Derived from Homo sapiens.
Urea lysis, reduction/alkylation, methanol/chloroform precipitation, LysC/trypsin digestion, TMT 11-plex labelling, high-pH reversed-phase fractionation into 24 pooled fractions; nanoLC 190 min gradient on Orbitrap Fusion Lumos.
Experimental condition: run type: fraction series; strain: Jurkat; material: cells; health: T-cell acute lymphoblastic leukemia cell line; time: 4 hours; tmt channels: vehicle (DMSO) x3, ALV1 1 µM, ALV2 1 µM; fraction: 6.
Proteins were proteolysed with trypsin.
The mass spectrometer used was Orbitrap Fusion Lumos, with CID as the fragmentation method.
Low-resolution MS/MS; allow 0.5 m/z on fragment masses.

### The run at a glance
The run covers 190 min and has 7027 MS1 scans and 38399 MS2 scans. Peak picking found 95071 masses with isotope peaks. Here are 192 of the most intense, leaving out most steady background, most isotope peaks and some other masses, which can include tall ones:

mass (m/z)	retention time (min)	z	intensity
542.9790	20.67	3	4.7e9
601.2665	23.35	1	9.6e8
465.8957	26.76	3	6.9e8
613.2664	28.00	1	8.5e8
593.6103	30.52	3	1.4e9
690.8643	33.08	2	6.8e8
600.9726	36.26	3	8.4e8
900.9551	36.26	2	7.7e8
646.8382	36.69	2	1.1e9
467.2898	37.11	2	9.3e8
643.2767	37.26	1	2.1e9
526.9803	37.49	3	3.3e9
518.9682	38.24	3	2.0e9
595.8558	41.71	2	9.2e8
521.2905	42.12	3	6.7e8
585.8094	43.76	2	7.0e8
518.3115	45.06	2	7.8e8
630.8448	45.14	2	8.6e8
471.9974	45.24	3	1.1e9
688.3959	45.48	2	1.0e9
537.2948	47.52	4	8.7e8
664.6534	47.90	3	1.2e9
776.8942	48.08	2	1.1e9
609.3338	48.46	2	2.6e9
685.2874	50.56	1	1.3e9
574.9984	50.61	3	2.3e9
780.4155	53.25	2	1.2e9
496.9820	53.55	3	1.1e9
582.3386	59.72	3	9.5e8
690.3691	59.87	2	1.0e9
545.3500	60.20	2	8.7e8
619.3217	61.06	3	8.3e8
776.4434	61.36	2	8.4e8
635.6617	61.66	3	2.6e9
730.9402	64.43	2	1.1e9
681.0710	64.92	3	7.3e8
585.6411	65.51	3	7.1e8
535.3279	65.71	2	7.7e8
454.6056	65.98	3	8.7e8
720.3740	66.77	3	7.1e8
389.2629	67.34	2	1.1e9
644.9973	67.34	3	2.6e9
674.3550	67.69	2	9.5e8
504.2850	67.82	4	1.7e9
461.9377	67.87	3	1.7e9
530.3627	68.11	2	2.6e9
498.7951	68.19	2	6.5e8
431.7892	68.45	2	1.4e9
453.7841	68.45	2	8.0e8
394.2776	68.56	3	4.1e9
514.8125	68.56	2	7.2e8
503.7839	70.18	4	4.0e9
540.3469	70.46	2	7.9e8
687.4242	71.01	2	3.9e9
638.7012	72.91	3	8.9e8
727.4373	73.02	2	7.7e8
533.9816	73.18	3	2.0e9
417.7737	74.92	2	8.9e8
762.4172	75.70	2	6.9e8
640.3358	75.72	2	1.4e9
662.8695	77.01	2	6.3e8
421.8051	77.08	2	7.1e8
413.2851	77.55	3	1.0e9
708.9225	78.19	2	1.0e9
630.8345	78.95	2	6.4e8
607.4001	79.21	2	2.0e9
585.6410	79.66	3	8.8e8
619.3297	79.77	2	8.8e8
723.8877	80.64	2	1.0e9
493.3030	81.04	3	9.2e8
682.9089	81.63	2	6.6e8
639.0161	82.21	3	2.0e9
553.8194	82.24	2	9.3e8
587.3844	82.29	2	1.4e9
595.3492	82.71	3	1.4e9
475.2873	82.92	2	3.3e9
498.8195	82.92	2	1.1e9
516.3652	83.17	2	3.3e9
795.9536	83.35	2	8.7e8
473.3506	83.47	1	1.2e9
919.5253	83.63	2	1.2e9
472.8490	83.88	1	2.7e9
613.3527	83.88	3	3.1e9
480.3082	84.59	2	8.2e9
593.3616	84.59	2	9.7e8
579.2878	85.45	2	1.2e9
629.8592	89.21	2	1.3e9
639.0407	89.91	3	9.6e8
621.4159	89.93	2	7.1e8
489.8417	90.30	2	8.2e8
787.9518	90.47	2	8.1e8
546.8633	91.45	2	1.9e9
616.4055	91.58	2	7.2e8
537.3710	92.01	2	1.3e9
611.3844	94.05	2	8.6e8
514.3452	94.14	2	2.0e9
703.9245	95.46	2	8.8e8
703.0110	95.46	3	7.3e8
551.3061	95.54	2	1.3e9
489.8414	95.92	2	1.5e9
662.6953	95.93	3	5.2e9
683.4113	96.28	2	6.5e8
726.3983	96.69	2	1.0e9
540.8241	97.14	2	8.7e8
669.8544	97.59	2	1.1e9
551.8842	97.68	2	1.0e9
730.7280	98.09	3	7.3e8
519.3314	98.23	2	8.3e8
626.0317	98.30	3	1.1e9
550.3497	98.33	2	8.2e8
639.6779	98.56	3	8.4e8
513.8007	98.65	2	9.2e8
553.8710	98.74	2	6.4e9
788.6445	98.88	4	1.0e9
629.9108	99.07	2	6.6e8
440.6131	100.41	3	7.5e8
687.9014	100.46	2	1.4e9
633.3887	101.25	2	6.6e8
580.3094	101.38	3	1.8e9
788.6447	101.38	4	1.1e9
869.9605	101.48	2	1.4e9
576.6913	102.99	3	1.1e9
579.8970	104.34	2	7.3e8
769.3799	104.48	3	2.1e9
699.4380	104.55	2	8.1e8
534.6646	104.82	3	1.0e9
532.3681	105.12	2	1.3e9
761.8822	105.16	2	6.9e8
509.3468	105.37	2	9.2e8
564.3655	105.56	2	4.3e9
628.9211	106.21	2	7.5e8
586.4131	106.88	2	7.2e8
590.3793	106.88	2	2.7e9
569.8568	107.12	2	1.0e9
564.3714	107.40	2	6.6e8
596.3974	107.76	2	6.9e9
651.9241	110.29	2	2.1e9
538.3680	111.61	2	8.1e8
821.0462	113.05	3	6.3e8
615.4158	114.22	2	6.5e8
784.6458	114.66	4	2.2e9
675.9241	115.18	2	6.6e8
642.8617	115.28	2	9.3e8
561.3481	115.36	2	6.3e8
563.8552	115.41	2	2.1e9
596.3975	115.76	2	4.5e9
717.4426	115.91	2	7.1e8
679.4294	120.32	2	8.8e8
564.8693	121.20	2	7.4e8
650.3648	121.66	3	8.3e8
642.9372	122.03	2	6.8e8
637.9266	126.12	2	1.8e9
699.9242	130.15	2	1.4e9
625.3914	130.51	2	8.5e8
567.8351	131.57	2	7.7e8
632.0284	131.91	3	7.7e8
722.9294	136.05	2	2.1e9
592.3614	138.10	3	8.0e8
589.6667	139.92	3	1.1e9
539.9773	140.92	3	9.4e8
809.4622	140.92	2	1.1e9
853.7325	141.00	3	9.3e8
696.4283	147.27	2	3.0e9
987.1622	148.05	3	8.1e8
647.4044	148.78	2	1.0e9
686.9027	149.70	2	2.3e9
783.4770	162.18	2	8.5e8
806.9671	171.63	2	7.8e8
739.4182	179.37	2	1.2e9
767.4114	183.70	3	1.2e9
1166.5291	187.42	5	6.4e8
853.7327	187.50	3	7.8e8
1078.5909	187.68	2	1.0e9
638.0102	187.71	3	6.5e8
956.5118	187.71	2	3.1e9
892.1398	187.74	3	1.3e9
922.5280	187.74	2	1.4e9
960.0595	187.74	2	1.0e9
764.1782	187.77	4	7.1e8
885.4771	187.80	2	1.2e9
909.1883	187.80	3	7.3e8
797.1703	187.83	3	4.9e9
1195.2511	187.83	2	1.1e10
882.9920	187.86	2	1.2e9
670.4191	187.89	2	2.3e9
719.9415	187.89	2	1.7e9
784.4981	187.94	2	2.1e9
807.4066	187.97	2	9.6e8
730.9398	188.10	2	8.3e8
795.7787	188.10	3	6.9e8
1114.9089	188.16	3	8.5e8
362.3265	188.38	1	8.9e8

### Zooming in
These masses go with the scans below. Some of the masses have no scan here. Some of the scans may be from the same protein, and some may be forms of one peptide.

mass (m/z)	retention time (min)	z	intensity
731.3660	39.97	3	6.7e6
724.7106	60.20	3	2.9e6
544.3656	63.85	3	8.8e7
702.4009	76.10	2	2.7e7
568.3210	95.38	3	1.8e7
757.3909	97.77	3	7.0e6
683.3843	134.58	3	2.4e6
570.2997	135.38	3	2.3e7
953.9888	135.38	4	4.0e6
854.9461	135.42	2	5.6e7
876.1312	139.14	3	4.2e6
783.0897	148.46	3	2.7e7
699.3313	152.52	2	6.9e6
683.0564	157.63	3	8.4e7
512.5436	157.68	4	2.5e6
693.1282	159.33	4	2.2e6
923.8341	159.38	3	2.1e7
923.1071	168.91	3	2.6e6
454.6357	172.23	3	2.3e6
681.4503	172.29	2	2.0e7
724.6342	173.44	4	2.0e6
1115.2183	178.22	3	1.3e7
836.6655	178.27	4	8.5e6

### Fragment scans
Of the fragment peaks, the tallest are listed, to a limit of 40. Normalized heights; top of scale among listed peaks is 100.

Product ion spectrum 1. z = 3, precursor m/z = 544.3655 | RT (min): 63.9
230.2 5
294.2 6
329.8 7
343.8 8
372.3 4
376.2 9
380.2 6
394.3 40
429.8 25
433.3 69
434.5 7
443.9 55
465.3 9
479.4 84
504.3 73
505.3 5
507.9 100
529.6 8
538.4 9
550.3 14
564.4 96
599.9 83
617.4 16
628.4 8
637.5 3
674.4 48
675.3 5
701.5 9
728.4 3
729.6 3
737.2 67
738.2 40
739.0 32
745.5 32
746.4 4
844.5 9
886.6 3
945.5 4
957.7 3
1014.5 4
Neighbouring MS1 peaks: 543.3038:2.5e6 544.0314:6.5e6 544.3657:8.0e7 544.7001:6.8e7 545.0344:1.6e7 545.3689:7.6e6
Assigned peaks:
  376.2 y1 +K[TMT6plex]
  433.3 y2 +G
  504.3 y3 +A
  617.4 y4 +L
  674.4 y5 +G
  745.5 y6 +A
  844.5 y7 +V
  945.5 y8 +T
  294.2 b1++ +[TMT6plex]-K[TMT6plex]
  343.8 b2++ +V
  394.3 b3++ +T
  886.6 b4 +V
  443.9 b4++
  957.7 b5 +A
  479.4 b5++
  1014.5 b6 +G
  507.9 b6++
  564.4 b7++ +L
  599.9 b8++ +A
  628.4 b9++ +G
  728.4 y6-NH3
  538.4 precursor-H2O+++
  505.3 y3 13C
  675.3 y5 13C
  746.4 y6 13C
Possible sequences:
1. [TMT6plex]-K[TMT6plex]VTVAGLAGK[TMT6plex] - firm, 99%

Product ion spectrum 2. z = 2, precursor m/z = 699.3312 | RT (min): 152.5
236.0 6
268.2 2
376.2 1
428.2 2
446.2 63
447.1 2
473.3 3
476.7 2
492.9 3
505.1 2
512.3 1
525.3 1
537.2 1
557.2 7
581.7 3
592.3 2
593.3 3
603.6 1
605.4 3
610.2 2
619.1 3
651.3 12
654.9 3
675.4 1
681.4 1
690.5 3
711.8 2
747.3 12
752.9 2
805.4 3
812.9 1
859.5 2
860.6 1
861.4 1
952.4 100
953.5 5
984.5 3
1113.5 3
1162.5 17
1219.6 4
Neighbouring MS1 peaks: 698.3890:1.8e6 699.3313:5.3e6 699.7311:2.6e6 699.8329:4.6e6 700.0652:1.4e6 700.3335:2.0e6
Assigned peaks:
  236.0 y2 +GC[Carbamidomethyl]
  446.2 y4 +PI
  593.3 y5 +F
  747.3 y7 +PG
  651.3 b3 +[TMT6plex]-FC[Carbamidomethyl]N
  805.4 b5 +PG
  952.4 b6 +F
  1162.5 b8 +PI
  1219.6 b9 +G
  428.2 y4-H2O
  690.5 precursor-H2O++
  447.1 y4 13C
  953.5 b6 13C
Possible sequences:
1. [TMT6plex]-FC[Carbamidomethyl]NPGFPIGC[Carbamidomethyl] - firm, 99%

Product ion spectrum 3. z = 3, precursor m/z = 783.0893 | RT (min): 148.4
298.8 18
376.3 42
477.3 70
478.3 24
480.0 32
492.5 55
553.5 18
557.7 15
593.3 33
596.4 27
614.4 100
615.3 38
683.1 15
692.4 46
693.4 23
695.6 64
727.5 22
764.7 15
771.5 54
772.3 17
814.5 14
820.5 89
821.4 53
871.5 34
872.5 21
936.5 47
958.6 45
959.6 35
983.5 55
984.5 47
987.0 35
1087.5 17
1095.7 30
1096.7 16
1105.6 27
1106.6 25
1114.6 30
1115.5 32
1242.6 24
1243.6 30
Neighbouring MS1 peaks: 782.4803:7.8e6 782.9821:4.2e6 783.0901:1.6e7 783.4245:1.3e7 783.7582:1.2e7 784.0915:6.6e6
Assigned peaks:
  376.3 y1 +K[TMT6plex]
  477.3 y2 +T
  614.4 y3 +H
  727.5 y4 +L
  814.5 y5 +S
  871.5 y6 +G
  958.6 y7 +S
  480.0 y7++
  1105.6 y8 +F
  553.5 y8++
  683.1 y10++ +MQ
  764.7 y11++ +Y
  593.3 b3 +[TMT6plex]-SYL
  692.4 b4 +V
  820.5 b5 +Q
  983.5 b6 +Y
  1114.6 b7 +M
  1242.6 b8 +Q
  695.6 b9++ +F
  596.4 y3-H2O
  1087.5 y8-H2O
  478.3 y2 13C
  615.3 y3 13C
  693.4 b4 13C
  821.4 b5 13C
  872.5 y6 13C
  959.6 y7 13C
Possible sequences:
1. [TMT6plex]-SYLVQYMQFSGSLHTK[TMT6plex] - firm, 99%

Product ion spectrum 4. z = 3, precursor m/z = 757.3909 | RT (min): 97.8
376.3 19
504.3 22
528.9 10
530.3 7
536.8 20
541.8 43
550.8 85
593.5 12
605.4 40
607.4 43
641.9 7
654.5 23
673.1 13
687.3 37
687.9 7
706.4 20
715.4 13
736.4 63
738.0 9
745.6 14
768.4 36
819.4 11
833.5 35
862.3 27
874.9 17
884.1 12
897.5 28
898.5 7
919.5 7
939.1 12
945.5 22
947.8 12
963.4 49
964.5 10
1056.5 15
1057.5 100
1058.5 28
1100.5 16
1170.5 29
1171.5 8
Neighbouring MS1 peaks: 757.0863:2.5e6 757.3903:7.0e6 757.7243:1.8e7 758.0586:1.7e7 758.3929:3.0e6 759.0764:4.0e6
Assigned peaks:
  376.3 y1 +K[TMT6plex]
  504.3 y2 +Q
  605.4 y3 +T
  768.4 y4 +Y
  897.5 y5 +E
  1057.5 y6 +C[Carbamidomethyl]
  1170.5 y7 +I
  654.5 y8++ +H
  715.4 b4
  862.3 b5 +F
  963.4 b6 +T
  1100.5 b7 +H
  550.8 b7++
  607.4 b8++ +I
  687.3 b9++ +C[Carbamidomethyl]
  833.5 b11++ +EY
  884.1 b12++ +T
  945.5 b6-H2O
  541.8 b7-H2O++
  874.9 b12-H2O++
  939.1 b13-H2O++
  898.5 y5 13C
  964.5 b6 13C
  1058.5 y6 13C
  1171.5 y7 13C
Possible sequences:
1. [TMT6plex]-EELNFTHIC[Carbamidomethyl]EYTQK[TMT6plex] - firm, 99%

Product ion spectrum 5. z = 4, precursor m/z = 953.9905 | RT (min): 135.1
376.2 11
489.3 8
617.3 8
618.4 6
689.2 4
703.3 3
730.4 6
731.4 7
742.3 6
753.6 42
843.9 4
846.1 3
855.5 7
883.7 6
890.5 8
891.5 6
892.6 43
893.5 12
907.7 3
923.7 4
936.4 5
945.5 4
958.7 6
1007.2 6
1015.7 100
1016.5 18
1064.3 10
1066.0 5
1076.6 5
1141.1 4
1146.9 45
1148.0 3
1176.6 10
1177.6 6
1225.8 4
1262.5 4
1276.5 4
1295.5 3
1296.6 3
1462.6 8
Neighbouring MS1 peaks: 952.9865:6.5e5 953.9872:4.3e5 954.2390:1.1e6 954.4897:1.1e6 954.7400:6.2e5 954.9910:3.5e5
Assigned peaks:
  376.2 y1 +K[TMT6plex]
  489.3 y2 +L
  617.3 y3 +Q
  730.4 y4 +L
  890.5 y5 +C[Carbamidomethyl]
  1076.6 y7 +SV
  1262.5 y9 +GE
  843.9 y13++
  892.6 y14++ +P
  753.6 b8++
  958.7 b12++
  1015.7 b13++ +N
  1064.3 b14++ +P
  1225.8 b17++ +PPE
  1462.6 b22++
  945.5 b4-H2O
Possible sequences:
1. [TMT6plex]-K[TMT6plex]NDFYSYEPPSENPPPETGESVC[Carbamidomethyl]LQLK[TMT6plex] - firm, 99%

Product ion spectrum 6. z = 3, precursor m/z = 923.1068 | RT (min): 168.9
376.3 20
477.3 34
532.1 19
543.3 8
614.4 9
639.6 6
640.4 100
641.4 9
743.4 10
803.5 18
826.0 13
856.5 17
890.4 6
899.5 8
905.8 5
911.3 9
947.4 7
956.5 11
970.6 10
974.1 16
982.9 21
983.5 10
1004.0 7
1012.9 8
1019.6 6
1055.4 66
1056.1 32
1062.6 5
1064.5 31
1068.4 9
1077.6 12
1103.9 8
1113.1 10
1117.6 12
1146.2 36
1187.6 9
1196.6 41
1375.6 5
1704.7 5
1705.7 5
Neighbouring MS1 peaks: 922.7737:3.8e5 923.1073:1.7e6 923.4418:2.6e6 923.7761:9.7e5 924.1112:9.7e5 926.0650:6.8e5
Assigned peaks:
  376.3 y1 +K[TMT6plex]
  477.3 y2 +T
  640.4 y3 +Y
  803.5 y4 +Y
  1019.6 y6 +DT
  639.6 y8++ +EE
  826.0 y11++ +EED
  899.5 y12++ +F
  956.5 y13++ +N
  1012.9 y14++ +L
  1077.6 y15++ +E
  1113.1 y16++ +A
  543.3 b5
  614.4 b6 +A
  743.4 b7 +E
  856.5 b8 +L
  970.6 b9 +N
  1117.6 b10 +F
  982.9 b17++
  1064.5 b18++ +Y
  1146.2 b19++ +Y
  1196.6 b20++ +T
  890.4 y12-H2O++
  947.4 y13-H2O++
  1004.0 y14-H2O++
  1068.4 y15-H2O++
  1103.9 y16-H2O++
  974.1 b17-H2O++
  1055.4 b18-H2O++
  1187.6 b20-H2O++
  641.4 y3 13C
Possible sequences:
1. TSQLLAELNFEEDEEDTYYTK[TMT6plex] - firm, 99%

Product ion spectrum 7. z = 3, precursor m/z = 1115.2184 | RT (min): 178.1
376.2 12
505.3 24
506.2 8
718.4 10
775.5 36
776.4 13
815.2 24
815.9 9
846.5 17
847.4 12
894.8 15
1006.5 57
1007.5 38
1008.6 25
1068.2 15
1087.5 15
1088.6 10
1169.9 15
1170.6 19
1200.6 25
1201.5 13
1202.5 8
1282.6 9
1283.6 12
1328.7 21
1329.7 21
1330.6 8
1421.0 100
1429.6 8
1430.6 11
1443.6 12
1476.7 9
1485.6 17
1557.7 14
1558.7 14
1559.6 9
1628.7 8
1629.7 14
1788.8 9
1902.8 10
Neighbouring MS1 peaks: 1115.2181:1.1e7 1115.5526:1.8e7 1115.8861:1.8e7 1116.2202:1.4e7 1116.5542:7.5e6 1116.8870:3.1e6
Assigned peaks:
  376.2 y1 +K[TMT6plex]
  505.3 y2 +E
  718.4 y4 +NV
  775.5 y5 +G
  846.5 y6 +A
  1006.5 y7 +C[Carbamidomethyl]
  1282.6 y9 +YI
  1087.5 b8
  1200.6 b9 +L
  1328.7 b10 +Q
  1429.6 b11 +T
  1557.7 b12 +Q
  1628.7 b13 +A
  815.2 b13++
  1788.8 b14 +C[Carbamidomethyl]
  894.8 b14++
  1169.9 b18++
  506.2 y2 13C
  776.4 y5 13C
  847.4 y6 13C
  1007.5 y7 13C
  1088.6 b8 13C
  1201.5 b9 13C
  1329.7 b10 13C
  1558.7 b12 13C
Possible sequences:
1. [TMT6plex]-LENEGDSLLQTQAC[Carbamidomethyl]LC[Carbamidomethyl]YIC[Carbamidomethyl]AGNVEK[TMT6plex] - firm, 99%

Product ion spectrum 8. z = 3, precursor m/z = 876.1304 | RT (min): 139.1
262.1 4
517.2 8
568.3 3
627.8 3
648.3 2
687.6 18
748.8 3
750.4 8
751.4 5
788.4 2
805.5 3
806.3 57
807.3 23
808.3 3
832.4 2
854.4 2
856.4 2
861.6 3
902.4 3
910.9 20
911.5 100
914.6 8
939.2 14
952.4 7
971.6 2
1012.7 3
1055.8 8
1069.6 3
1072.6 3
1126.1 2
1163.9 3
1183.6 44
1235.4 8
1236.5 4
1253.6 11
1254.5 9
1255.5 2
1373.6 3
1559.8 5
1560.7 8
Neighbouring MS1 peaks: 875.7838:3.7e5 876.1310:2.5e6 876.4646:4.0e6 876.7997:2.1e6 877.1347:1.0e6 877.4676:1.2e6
Assigned peaks:
  262.1 y2 +SR
  750.4 y6
  1253.6 y10
  910.9 y13++ +PLK[TMT6plex]
  1055.8 y16++ +SSD
  517.2 b3 +[TMT6plex]-ATD
  806.3 b6 +SSD
  1373.6 b9 +PLK[TMT6plex]
  687.6 b9++
  939.2 b13++
  1012.7 b14++ +F
  1126.1 b16++ +II
  1183.6 b17++ +D
  788.4 b6-H2O
  751.4 y6 13C
  807.3 b6 13C
  1254.5 y10 13C
Possible sequences:
1. [TMT6plex]-ATDSSDPLK[TMT6plex]PYQDFIIDSR - good, 90%

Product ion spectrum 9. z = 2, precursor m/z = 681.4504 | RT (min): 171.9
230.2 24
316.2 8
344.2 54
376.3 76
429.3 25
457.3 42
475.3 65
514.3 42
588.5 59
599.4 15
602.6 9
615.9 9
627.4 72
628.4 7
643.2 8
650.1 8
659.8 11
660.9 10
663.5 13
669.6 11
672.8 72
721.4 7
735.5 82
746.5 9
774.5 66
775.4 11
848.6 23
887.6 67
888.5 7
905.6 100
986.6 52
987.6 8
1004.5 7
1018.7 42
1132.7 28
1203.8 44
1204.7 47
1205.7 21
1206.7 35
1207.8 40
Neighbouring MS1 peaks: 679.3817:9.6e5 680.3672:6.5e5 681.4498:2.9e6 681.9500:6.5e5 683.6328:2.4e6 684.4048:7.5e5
Assigned peaks:
  376.3 y1 +K[TMT6plex]
  475.3 y2 +V
  588.5 y3 +I
  735.5 y4 +F
  848.6 y5 +L
  905.6 y6 +G
  1018.7 y7 +L
  344.2 b1 +[TMT6plex]-N
  457.3 b2 +L
  514.3 b3 +G
  627.4 b4 +L
  774.5 b5 +F
  887.6 b6 +I
  986.6 b7 +V
  316.2 a1
  429.3 a2
  599.4 a4
  746.5 a5
  672.8 precursor-H2O++
  628.4 b4 13C
  775.4 b5 13C
  987.6 b7 13C
Possible sequences:
1. [TMT6plex]-NLGLFIVK[TMT6plex] - firm, 98%

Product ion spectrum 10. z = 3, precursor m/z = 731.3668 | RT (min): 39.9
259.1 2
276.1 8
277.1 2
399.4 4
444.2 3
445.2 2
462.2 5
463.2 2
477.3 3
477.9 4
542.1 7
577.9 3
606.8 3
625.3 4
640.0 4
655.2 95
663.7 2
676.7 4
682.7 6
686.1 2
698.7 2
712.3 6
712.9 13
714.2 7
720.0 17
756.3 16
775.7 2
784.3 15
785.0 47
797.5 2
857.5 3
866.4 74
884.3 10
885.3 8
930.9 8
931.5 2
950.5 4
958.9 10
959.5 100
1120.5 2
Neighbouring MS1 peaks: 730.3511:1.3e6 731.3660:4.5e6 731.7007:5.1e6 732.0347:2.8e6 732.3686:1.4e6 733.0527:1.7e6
Assigned peaks:
  797.5 y5
  399.4 y5++
  477.3 y6++ +R
  542.1 y7++ +E
  606.8 y8++ +E
  655.2 y9++ +P
  712.3 y10++ +D
  756.3 y11++ +S
  784.3 y12++ +G
  866.4 y13++ +Y
  958.9 y15++ +GE
  276.1 b2 +FQ
  462.2 b4 +GE
  625.3 b5 +Y
  884.3 b8 +GSD
  259.1 b2-NH3
  444.2 b4-H2O
  463.2 b4 13C
Possible sequences:
1. FQGEYGSDPEERPPNLK[TMT6plex] - firm, 99%

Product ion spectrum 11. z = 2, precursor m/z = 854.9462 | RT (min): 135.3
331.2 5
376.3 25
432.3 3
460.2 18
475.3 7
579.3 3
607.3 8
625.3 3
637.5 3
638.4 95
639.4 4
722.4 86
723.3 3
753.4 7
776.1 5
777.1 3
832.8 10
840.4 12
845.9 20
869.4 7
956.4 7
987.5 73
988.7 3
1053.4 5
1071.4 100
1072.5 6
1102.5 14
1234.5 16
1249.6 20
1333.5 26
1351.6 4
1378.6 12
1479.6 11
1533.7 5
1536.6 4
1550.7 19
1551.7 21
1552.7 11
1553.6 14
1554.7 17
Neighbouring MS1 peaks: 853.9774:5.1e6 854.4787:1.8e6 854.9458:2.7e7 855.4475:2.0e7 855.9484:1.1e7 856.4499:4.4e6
Assigned peaks:
  376.3 y1 +K[TMT6plex]
  475.3 y2 +V
  638.4 y3 +Y
  753.4 y4 +D
  840.4 y5 +S
  987.5 y6 +F
  1102.5 y7 +D
  1249.6 y8 +F
  625.3 y8++
  1378.6 y9 +E
  331.2 b1 +[TMT6plex]-T
  460.2 b2 +E
  607.3 b3 +F
  722.4 b4 +D
  869.4 b5 +F
  956.4 b6 +S
  1071.4 b7 +D
  1234.5 b8 +Y
  1333.5 b9 +V
  1053.4 b7-H2O
  432.3 a2
  579.3 a3
  845.9 precursor-H2O++
  639.4 y3 13C
  723.3 b4 13C
  988.7 y6 13C
  1072.5 b7 13C
Possible sequences:
1. [TMT6plex]-TEFDFSDYVK[TMT6plex] - firm, 99%

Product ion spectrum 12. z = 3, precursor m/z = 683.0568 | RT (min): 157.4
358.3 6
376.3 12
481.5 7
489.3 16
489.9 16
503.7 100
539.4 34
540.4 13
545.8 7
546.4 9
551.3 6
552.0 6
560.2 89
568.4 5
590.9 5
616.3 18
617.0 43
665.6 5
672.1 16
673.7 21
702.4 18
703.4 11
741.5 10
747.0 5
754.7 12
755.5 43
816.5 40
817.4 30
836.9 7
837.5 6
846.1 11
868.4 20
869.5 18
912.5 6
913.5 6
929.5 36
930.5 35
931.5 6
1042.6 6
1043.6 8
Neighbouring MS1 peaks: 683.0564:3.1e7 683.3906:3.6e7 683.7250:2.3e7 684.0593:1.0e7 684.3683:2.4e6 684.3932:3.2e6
Assigned peaks:
  376.3 y1 +K[TMT6plex]
  539.4 y2 +Y
  702.4 y3 +Y
  816.5 y4 +N
  929.5 y5 +L
  1042.6 y6 +L
  568.4 b3 +[TMT6plex]-QPL
  868.4 b5 +WN
  503.7 b6++ +H
  560.2 b7++ +L
  616.3 b8++ +L
  673.7 b9++ +N
  912.5 y5-NH3
  703.4 y3 13C
Possible sequences:
1. [TMT6plex]-QPLWNHLLNYYK[TMT6plex] - firm, 99%

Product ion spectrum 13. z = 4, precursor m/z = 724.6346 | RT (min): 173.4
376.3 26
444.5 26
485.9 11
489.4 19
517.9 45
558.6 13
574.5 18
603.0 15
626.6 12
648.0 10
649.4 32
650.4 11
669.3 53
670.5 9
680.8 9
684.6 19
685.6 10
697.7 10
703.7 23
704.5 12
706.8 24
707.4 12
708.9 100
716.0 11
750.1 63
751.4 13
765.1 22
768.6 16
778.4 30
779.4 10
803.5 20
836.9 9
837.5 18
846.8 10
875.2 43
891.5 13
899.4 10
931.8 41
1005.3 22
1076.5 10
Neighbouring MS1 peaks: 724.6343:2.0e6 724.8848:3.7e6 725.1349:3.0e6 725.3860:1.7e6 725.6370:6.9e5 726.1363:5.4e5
Assigned peaks:
  376.3 y1 +K[TMT6plex]
  489.4 y2 +L
  649.4 y3 +C[Carbamidomethyl]
  778.4 y4 +E
  891.5 y5 +L
  1076.5 y7 +GQ
  765.1 y11++
  875.2 y13++ +GY
  931.8 y14++ +L
  1005.3 y15++ +M[Oxidation]
  444.5 b5++
  517.9 b6++ +M[Oxidation]
  574.5 b7++ +L
  603.0 b8++ +G
  684.6 b9++ +Y
  768.6 b11++ +PA
  836.9 b12++ +H
  626.6 b14+++ +FG
  669.3 b15+++ +Q
  750.1 b17+++ +LE
  650.4 y3 13C
  779.4 y4 13C
Possible sequences:
1. [TMT6plex]-LLYMHM[Oxidation]LGYPAHFGQLEC[Carbamidomethyl]LK[TMT6plex] - good, 95%
2. [TMT6plex]-LLYM[Oxidation]HMLGYPAHFGQLEC[Carbamidomethyl]LK[TMT6plex] - speculative, 5%
Positional isomers that this scan does not fully resolve.

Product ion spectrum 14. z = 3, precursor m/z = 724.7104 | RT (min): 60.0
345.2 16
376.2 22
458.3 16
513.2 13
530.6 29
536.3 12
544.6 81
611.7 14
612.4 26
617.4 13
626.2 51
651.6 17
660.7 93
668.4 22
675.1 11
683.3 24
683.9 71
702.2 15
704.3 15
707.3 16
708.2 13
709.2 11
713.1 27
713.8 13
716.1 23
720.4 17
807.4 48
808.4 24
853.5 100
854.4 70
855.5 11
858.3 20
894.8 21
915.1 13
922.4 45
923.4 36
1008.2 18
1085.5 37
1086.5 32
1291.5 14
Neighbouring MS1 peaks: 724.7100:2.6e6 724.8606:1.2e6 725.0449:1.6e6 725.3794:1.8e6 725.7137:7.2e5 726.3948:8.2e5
Assigned peaks:
  376.2 y1 +K[TMT6plex]
  536.3 y2 +C[Carbamidomethyl]
  720.4 y4 +PS
  807.4 y5 +S
  922.4 y6 +D
  1085.5 y7 +Y
  611.7 y8++ +H
  660.7 y9++ +P
  858.3 y13++
  345.2 b1 +[TMT6plex]-D
  458.3 b2 +L
  668.4 b4 +PL
  853.5 b6 +GQ
  544.6 b8++ +PH
  626.2 b9++ +Y
  683.3 b10++ +D
  808.4 y5 13C
  854.4 b6 13C
  1086.5 y7 13C
Possible sequences:
1. [TMT6plex]-DLPLGQPHYDSPSC[Carbamidomethyl]K[TMT6plex] - firm, 99%

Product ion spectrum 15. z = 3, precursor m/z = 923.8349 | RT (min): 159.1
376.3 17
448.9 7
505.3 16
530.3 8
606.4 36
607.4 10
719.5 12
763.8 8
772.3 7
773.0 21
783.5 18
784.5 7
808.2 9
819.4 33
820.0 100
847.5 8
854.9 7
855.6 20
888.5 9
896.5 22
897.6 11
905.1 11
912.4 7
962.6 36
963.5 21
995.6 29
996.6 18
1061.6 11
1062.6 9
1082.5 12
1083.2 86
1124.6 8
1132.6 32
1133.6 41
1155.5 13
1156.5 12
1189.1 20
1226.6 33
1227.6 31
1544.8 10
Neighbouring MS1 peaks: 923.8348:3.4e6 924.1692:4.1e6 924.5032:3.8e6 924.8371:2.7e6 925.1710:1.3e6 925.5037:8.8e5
Assigned peaks:
  376.3 y1 +K[TMT6plex]
  505.3 y2 +E
  606.4 y3 +T
  719.5 y4 +L
  847.5 y5 +Q
  962.6 y6 +D
  1061.6 y7 +V
  1132.6 y8 +A
  772.3 y12++
  808.2 y13++ +A
  530.3 b3 +[TMT6plex]-QGN[Deamidated]
  783.5 b6 +GPV
  896.5 b7 +L
  448.9 b7++
  995.6 b8 +V
  1155.5 b9 +C[Carbamidomethyl]
  1226.6 b10 +A
  819.4 b14++
  854.9 b15++ +A
  1082.5 b19++
  607.4 y3 13C
  784.5 b6 13C
  897.6 b7 13C
  963.5 y6 13C
  996.6 b8 13C
  1062.6 y7 13C
  1227.6 b10 13C
Possible sequences:
1. [TMT6plex]-QGN[Deamidated]GPVLVC[Carbamidomethyl]APSNIAVDQLTEK[TMT6plex] - good, 90%
2. [TMT6plex]-Q[Deamidated]GNGPVLVC[Carbamidomethyl]APSNIAVDQLTEK[TMT6plex] - speculative, 5%
Positional isomers that this scan does not fully resolve.

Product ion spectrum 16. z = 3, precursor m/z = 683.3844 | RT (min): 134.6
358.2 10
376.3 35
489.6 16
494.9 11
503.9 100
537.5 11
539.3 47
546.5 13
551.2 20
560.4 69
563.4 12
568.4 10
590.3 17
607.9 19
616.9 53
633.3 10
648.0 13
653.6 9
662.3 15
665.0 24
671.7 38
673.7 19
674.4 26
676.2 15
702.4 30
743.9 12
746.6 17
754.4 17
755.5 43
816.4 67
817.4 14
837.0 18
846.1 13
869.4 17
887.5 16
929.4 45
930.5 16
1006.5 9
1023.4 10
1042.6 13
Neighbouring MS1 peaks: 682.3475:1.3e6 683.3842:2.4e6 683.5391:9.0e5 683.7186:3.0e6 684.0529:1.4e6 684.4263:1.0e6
Against scan 12, the neutral mass is about 0.98 Da heavier. Shared peaks include that scan's b6++, b7++, y1, y2, y3, y4, y5 and y6.
Assigned peaks:
  376.3 y1 +K[TMT6plex]
  539.3 y2 +Y
  702.4 y3 +Y
  816.4 y4 +N
  929.4 y5 +L
  1042.6 y6 +L
  590.3 y7++ +H
  648.0 y8++ +N[Deamidated]
  846.1 y11++ +PLW
  358.2 b1 +[TMT6plex]-Q
  568.4 b3 +PL
  754.4 b4 +W
  869.4 b5 +N[Deamidated]
  1006.5 b6 +H
  503.9 b6++
  560.4 b7++ +L
  616.9 b8++ +L
  755.5 b10++ +NY
  837.0 b11++ +Y
  607.9 b8-H2O++
  665.0 b9-H2O++
  551.2 b7-H2O++ or b3-NH3
  817.4 y4 13C
  930.5 y5 13C
Possible sequences:
1. [TMT6plex]-QPLWN[Deamidated]HLLNYYK[TMT6plex] - firm, 99%

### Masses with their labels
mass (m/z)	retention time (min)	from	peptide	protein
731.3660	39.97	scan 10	FQGEYGSDPEERPPNLK[TMT6plex]	UTP25
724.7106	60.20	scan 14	[TMT6plex]-DLPLGQPHYDSPSC[Carbamidomethyl]K[TMT6plex]	AHDC1
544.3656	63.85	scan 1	[TMT6plex]-K[TMT6plex]VTVAGLAGK[TMT6plex]	PARK7
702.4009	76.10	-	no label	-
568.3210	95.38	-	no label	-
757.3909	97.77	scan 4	[TMT6plex]-EELNFTHIC[Carbamidomethyl]EYTQK[TMT6plex]	UTP25
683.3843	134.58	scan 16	[TMT6plex]-QPLWN[Deamidated]HLLNYYK[TMT6plex]	UPF1
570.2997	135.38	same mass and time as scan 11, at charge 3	[TMT6plex]-TEFDFSDYVK[TMT6plex]	ITGAL
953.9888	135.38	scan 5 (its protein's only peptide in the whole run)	[TMT6plex]-K[TMT6plex]NDFYSYEPPSENPPPETGESVC[Carbamidomethyl]LQLK[TMT6plex]	PDCD2 (rests on one peptide)
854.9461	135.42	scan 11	[TMT6plex]-TEFDFSDYVK[TMT6plex]	ITGAL
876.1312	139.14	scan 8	[TMT6plex]-ATDSSDPLK[TMT6plex]PYQDFIIDSR	TRNT1
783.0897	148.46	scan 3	[TMT6plex]-SYLVQYMQFSGSLHTK[TMT6plex]	UPF1
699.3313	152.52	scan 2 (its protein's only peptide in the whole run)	[TMT6plex]-FC[Carbamidomethyl]NPGFPIGC[Carbamidomethyl]	TM9SF2 (rests on one peptide)
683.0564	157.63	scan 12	[TMT6plex]-QPLWNHLLNYYK[TMT6plex]	UPF1
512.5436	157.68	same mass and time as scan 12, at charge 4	[TMT6plex]-QPLWNHLLNYYK[TMT6plex]	UPF1
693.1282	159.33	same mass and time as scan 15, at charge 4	[TMT6plex]-QGN[Deamidated]GPVLVC[Carbamidomethyl]APSNIAVDQLTEK[TMT6plex] (site uncertain)	UPF1
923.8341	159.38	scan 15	[TMT6plex]-QGN[Deamidated]GPVLVC[Carbamidomethyl]APSNIAVDQLTEK[TMT6plex] (site uncertain)	UPF1
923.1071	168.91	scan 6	TSQLLAELNFEEDEEDTYYTK[TMT6plex]	UPF1
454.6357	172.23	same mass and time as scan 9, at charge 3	[TMT6plex]-NLGLFIVK[TMT6plex]	TRNT1
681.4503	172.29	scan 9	[TMT6plex]-NLGLFIVK[TMT6plex]	TRNT1
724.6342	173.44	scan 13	[TMT6plex]-LLYMHM[Oxidation]LGYPAHFGQLEC[Carbamidomethyl]LK[TMT6plex] (site uncertain)	AP1G1
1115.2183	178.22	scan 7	[TMT6plex]-LENEGDSLLQTQAC[Carbamidomethyl]LC[Carbamidomethyl]YIC[Carbamidomethyl]AGNVEK[TMT6plex]	SEC31A
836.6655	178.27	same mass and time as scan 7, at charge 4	[TMT6plex]-LENEGDSLLQTQAC[Carbamidomethyl]LC[Carbamidomethyl]YIC[Carbamidomethyl]AGNVEK[TMT6plex]	SEC31A

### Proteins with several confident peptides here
- Scans 3, 6, 12, 15 and 16: 4 peptides of Regulator of nonsense transcripts 1 (UPF1, Q92900). These scans cover residues 96-116, 523-544, 812-827 and 893-904 of its 1129 residues.
- Scans 4 and 10: 2 peptides of U3 small nucleolar RNA-associated protein 25 homolog (UTP25, Q68CQ4). These scans cover residues 392-408 and 634-647 of its 756 residues.
- Scans 8 and 9: 2 peptides of CCA tRNA nucleotidyltransferase 1, mitochondrial (TRNT1, Q96Q11). These scans cover residues 321-328 and 336-354 of its 434 residues.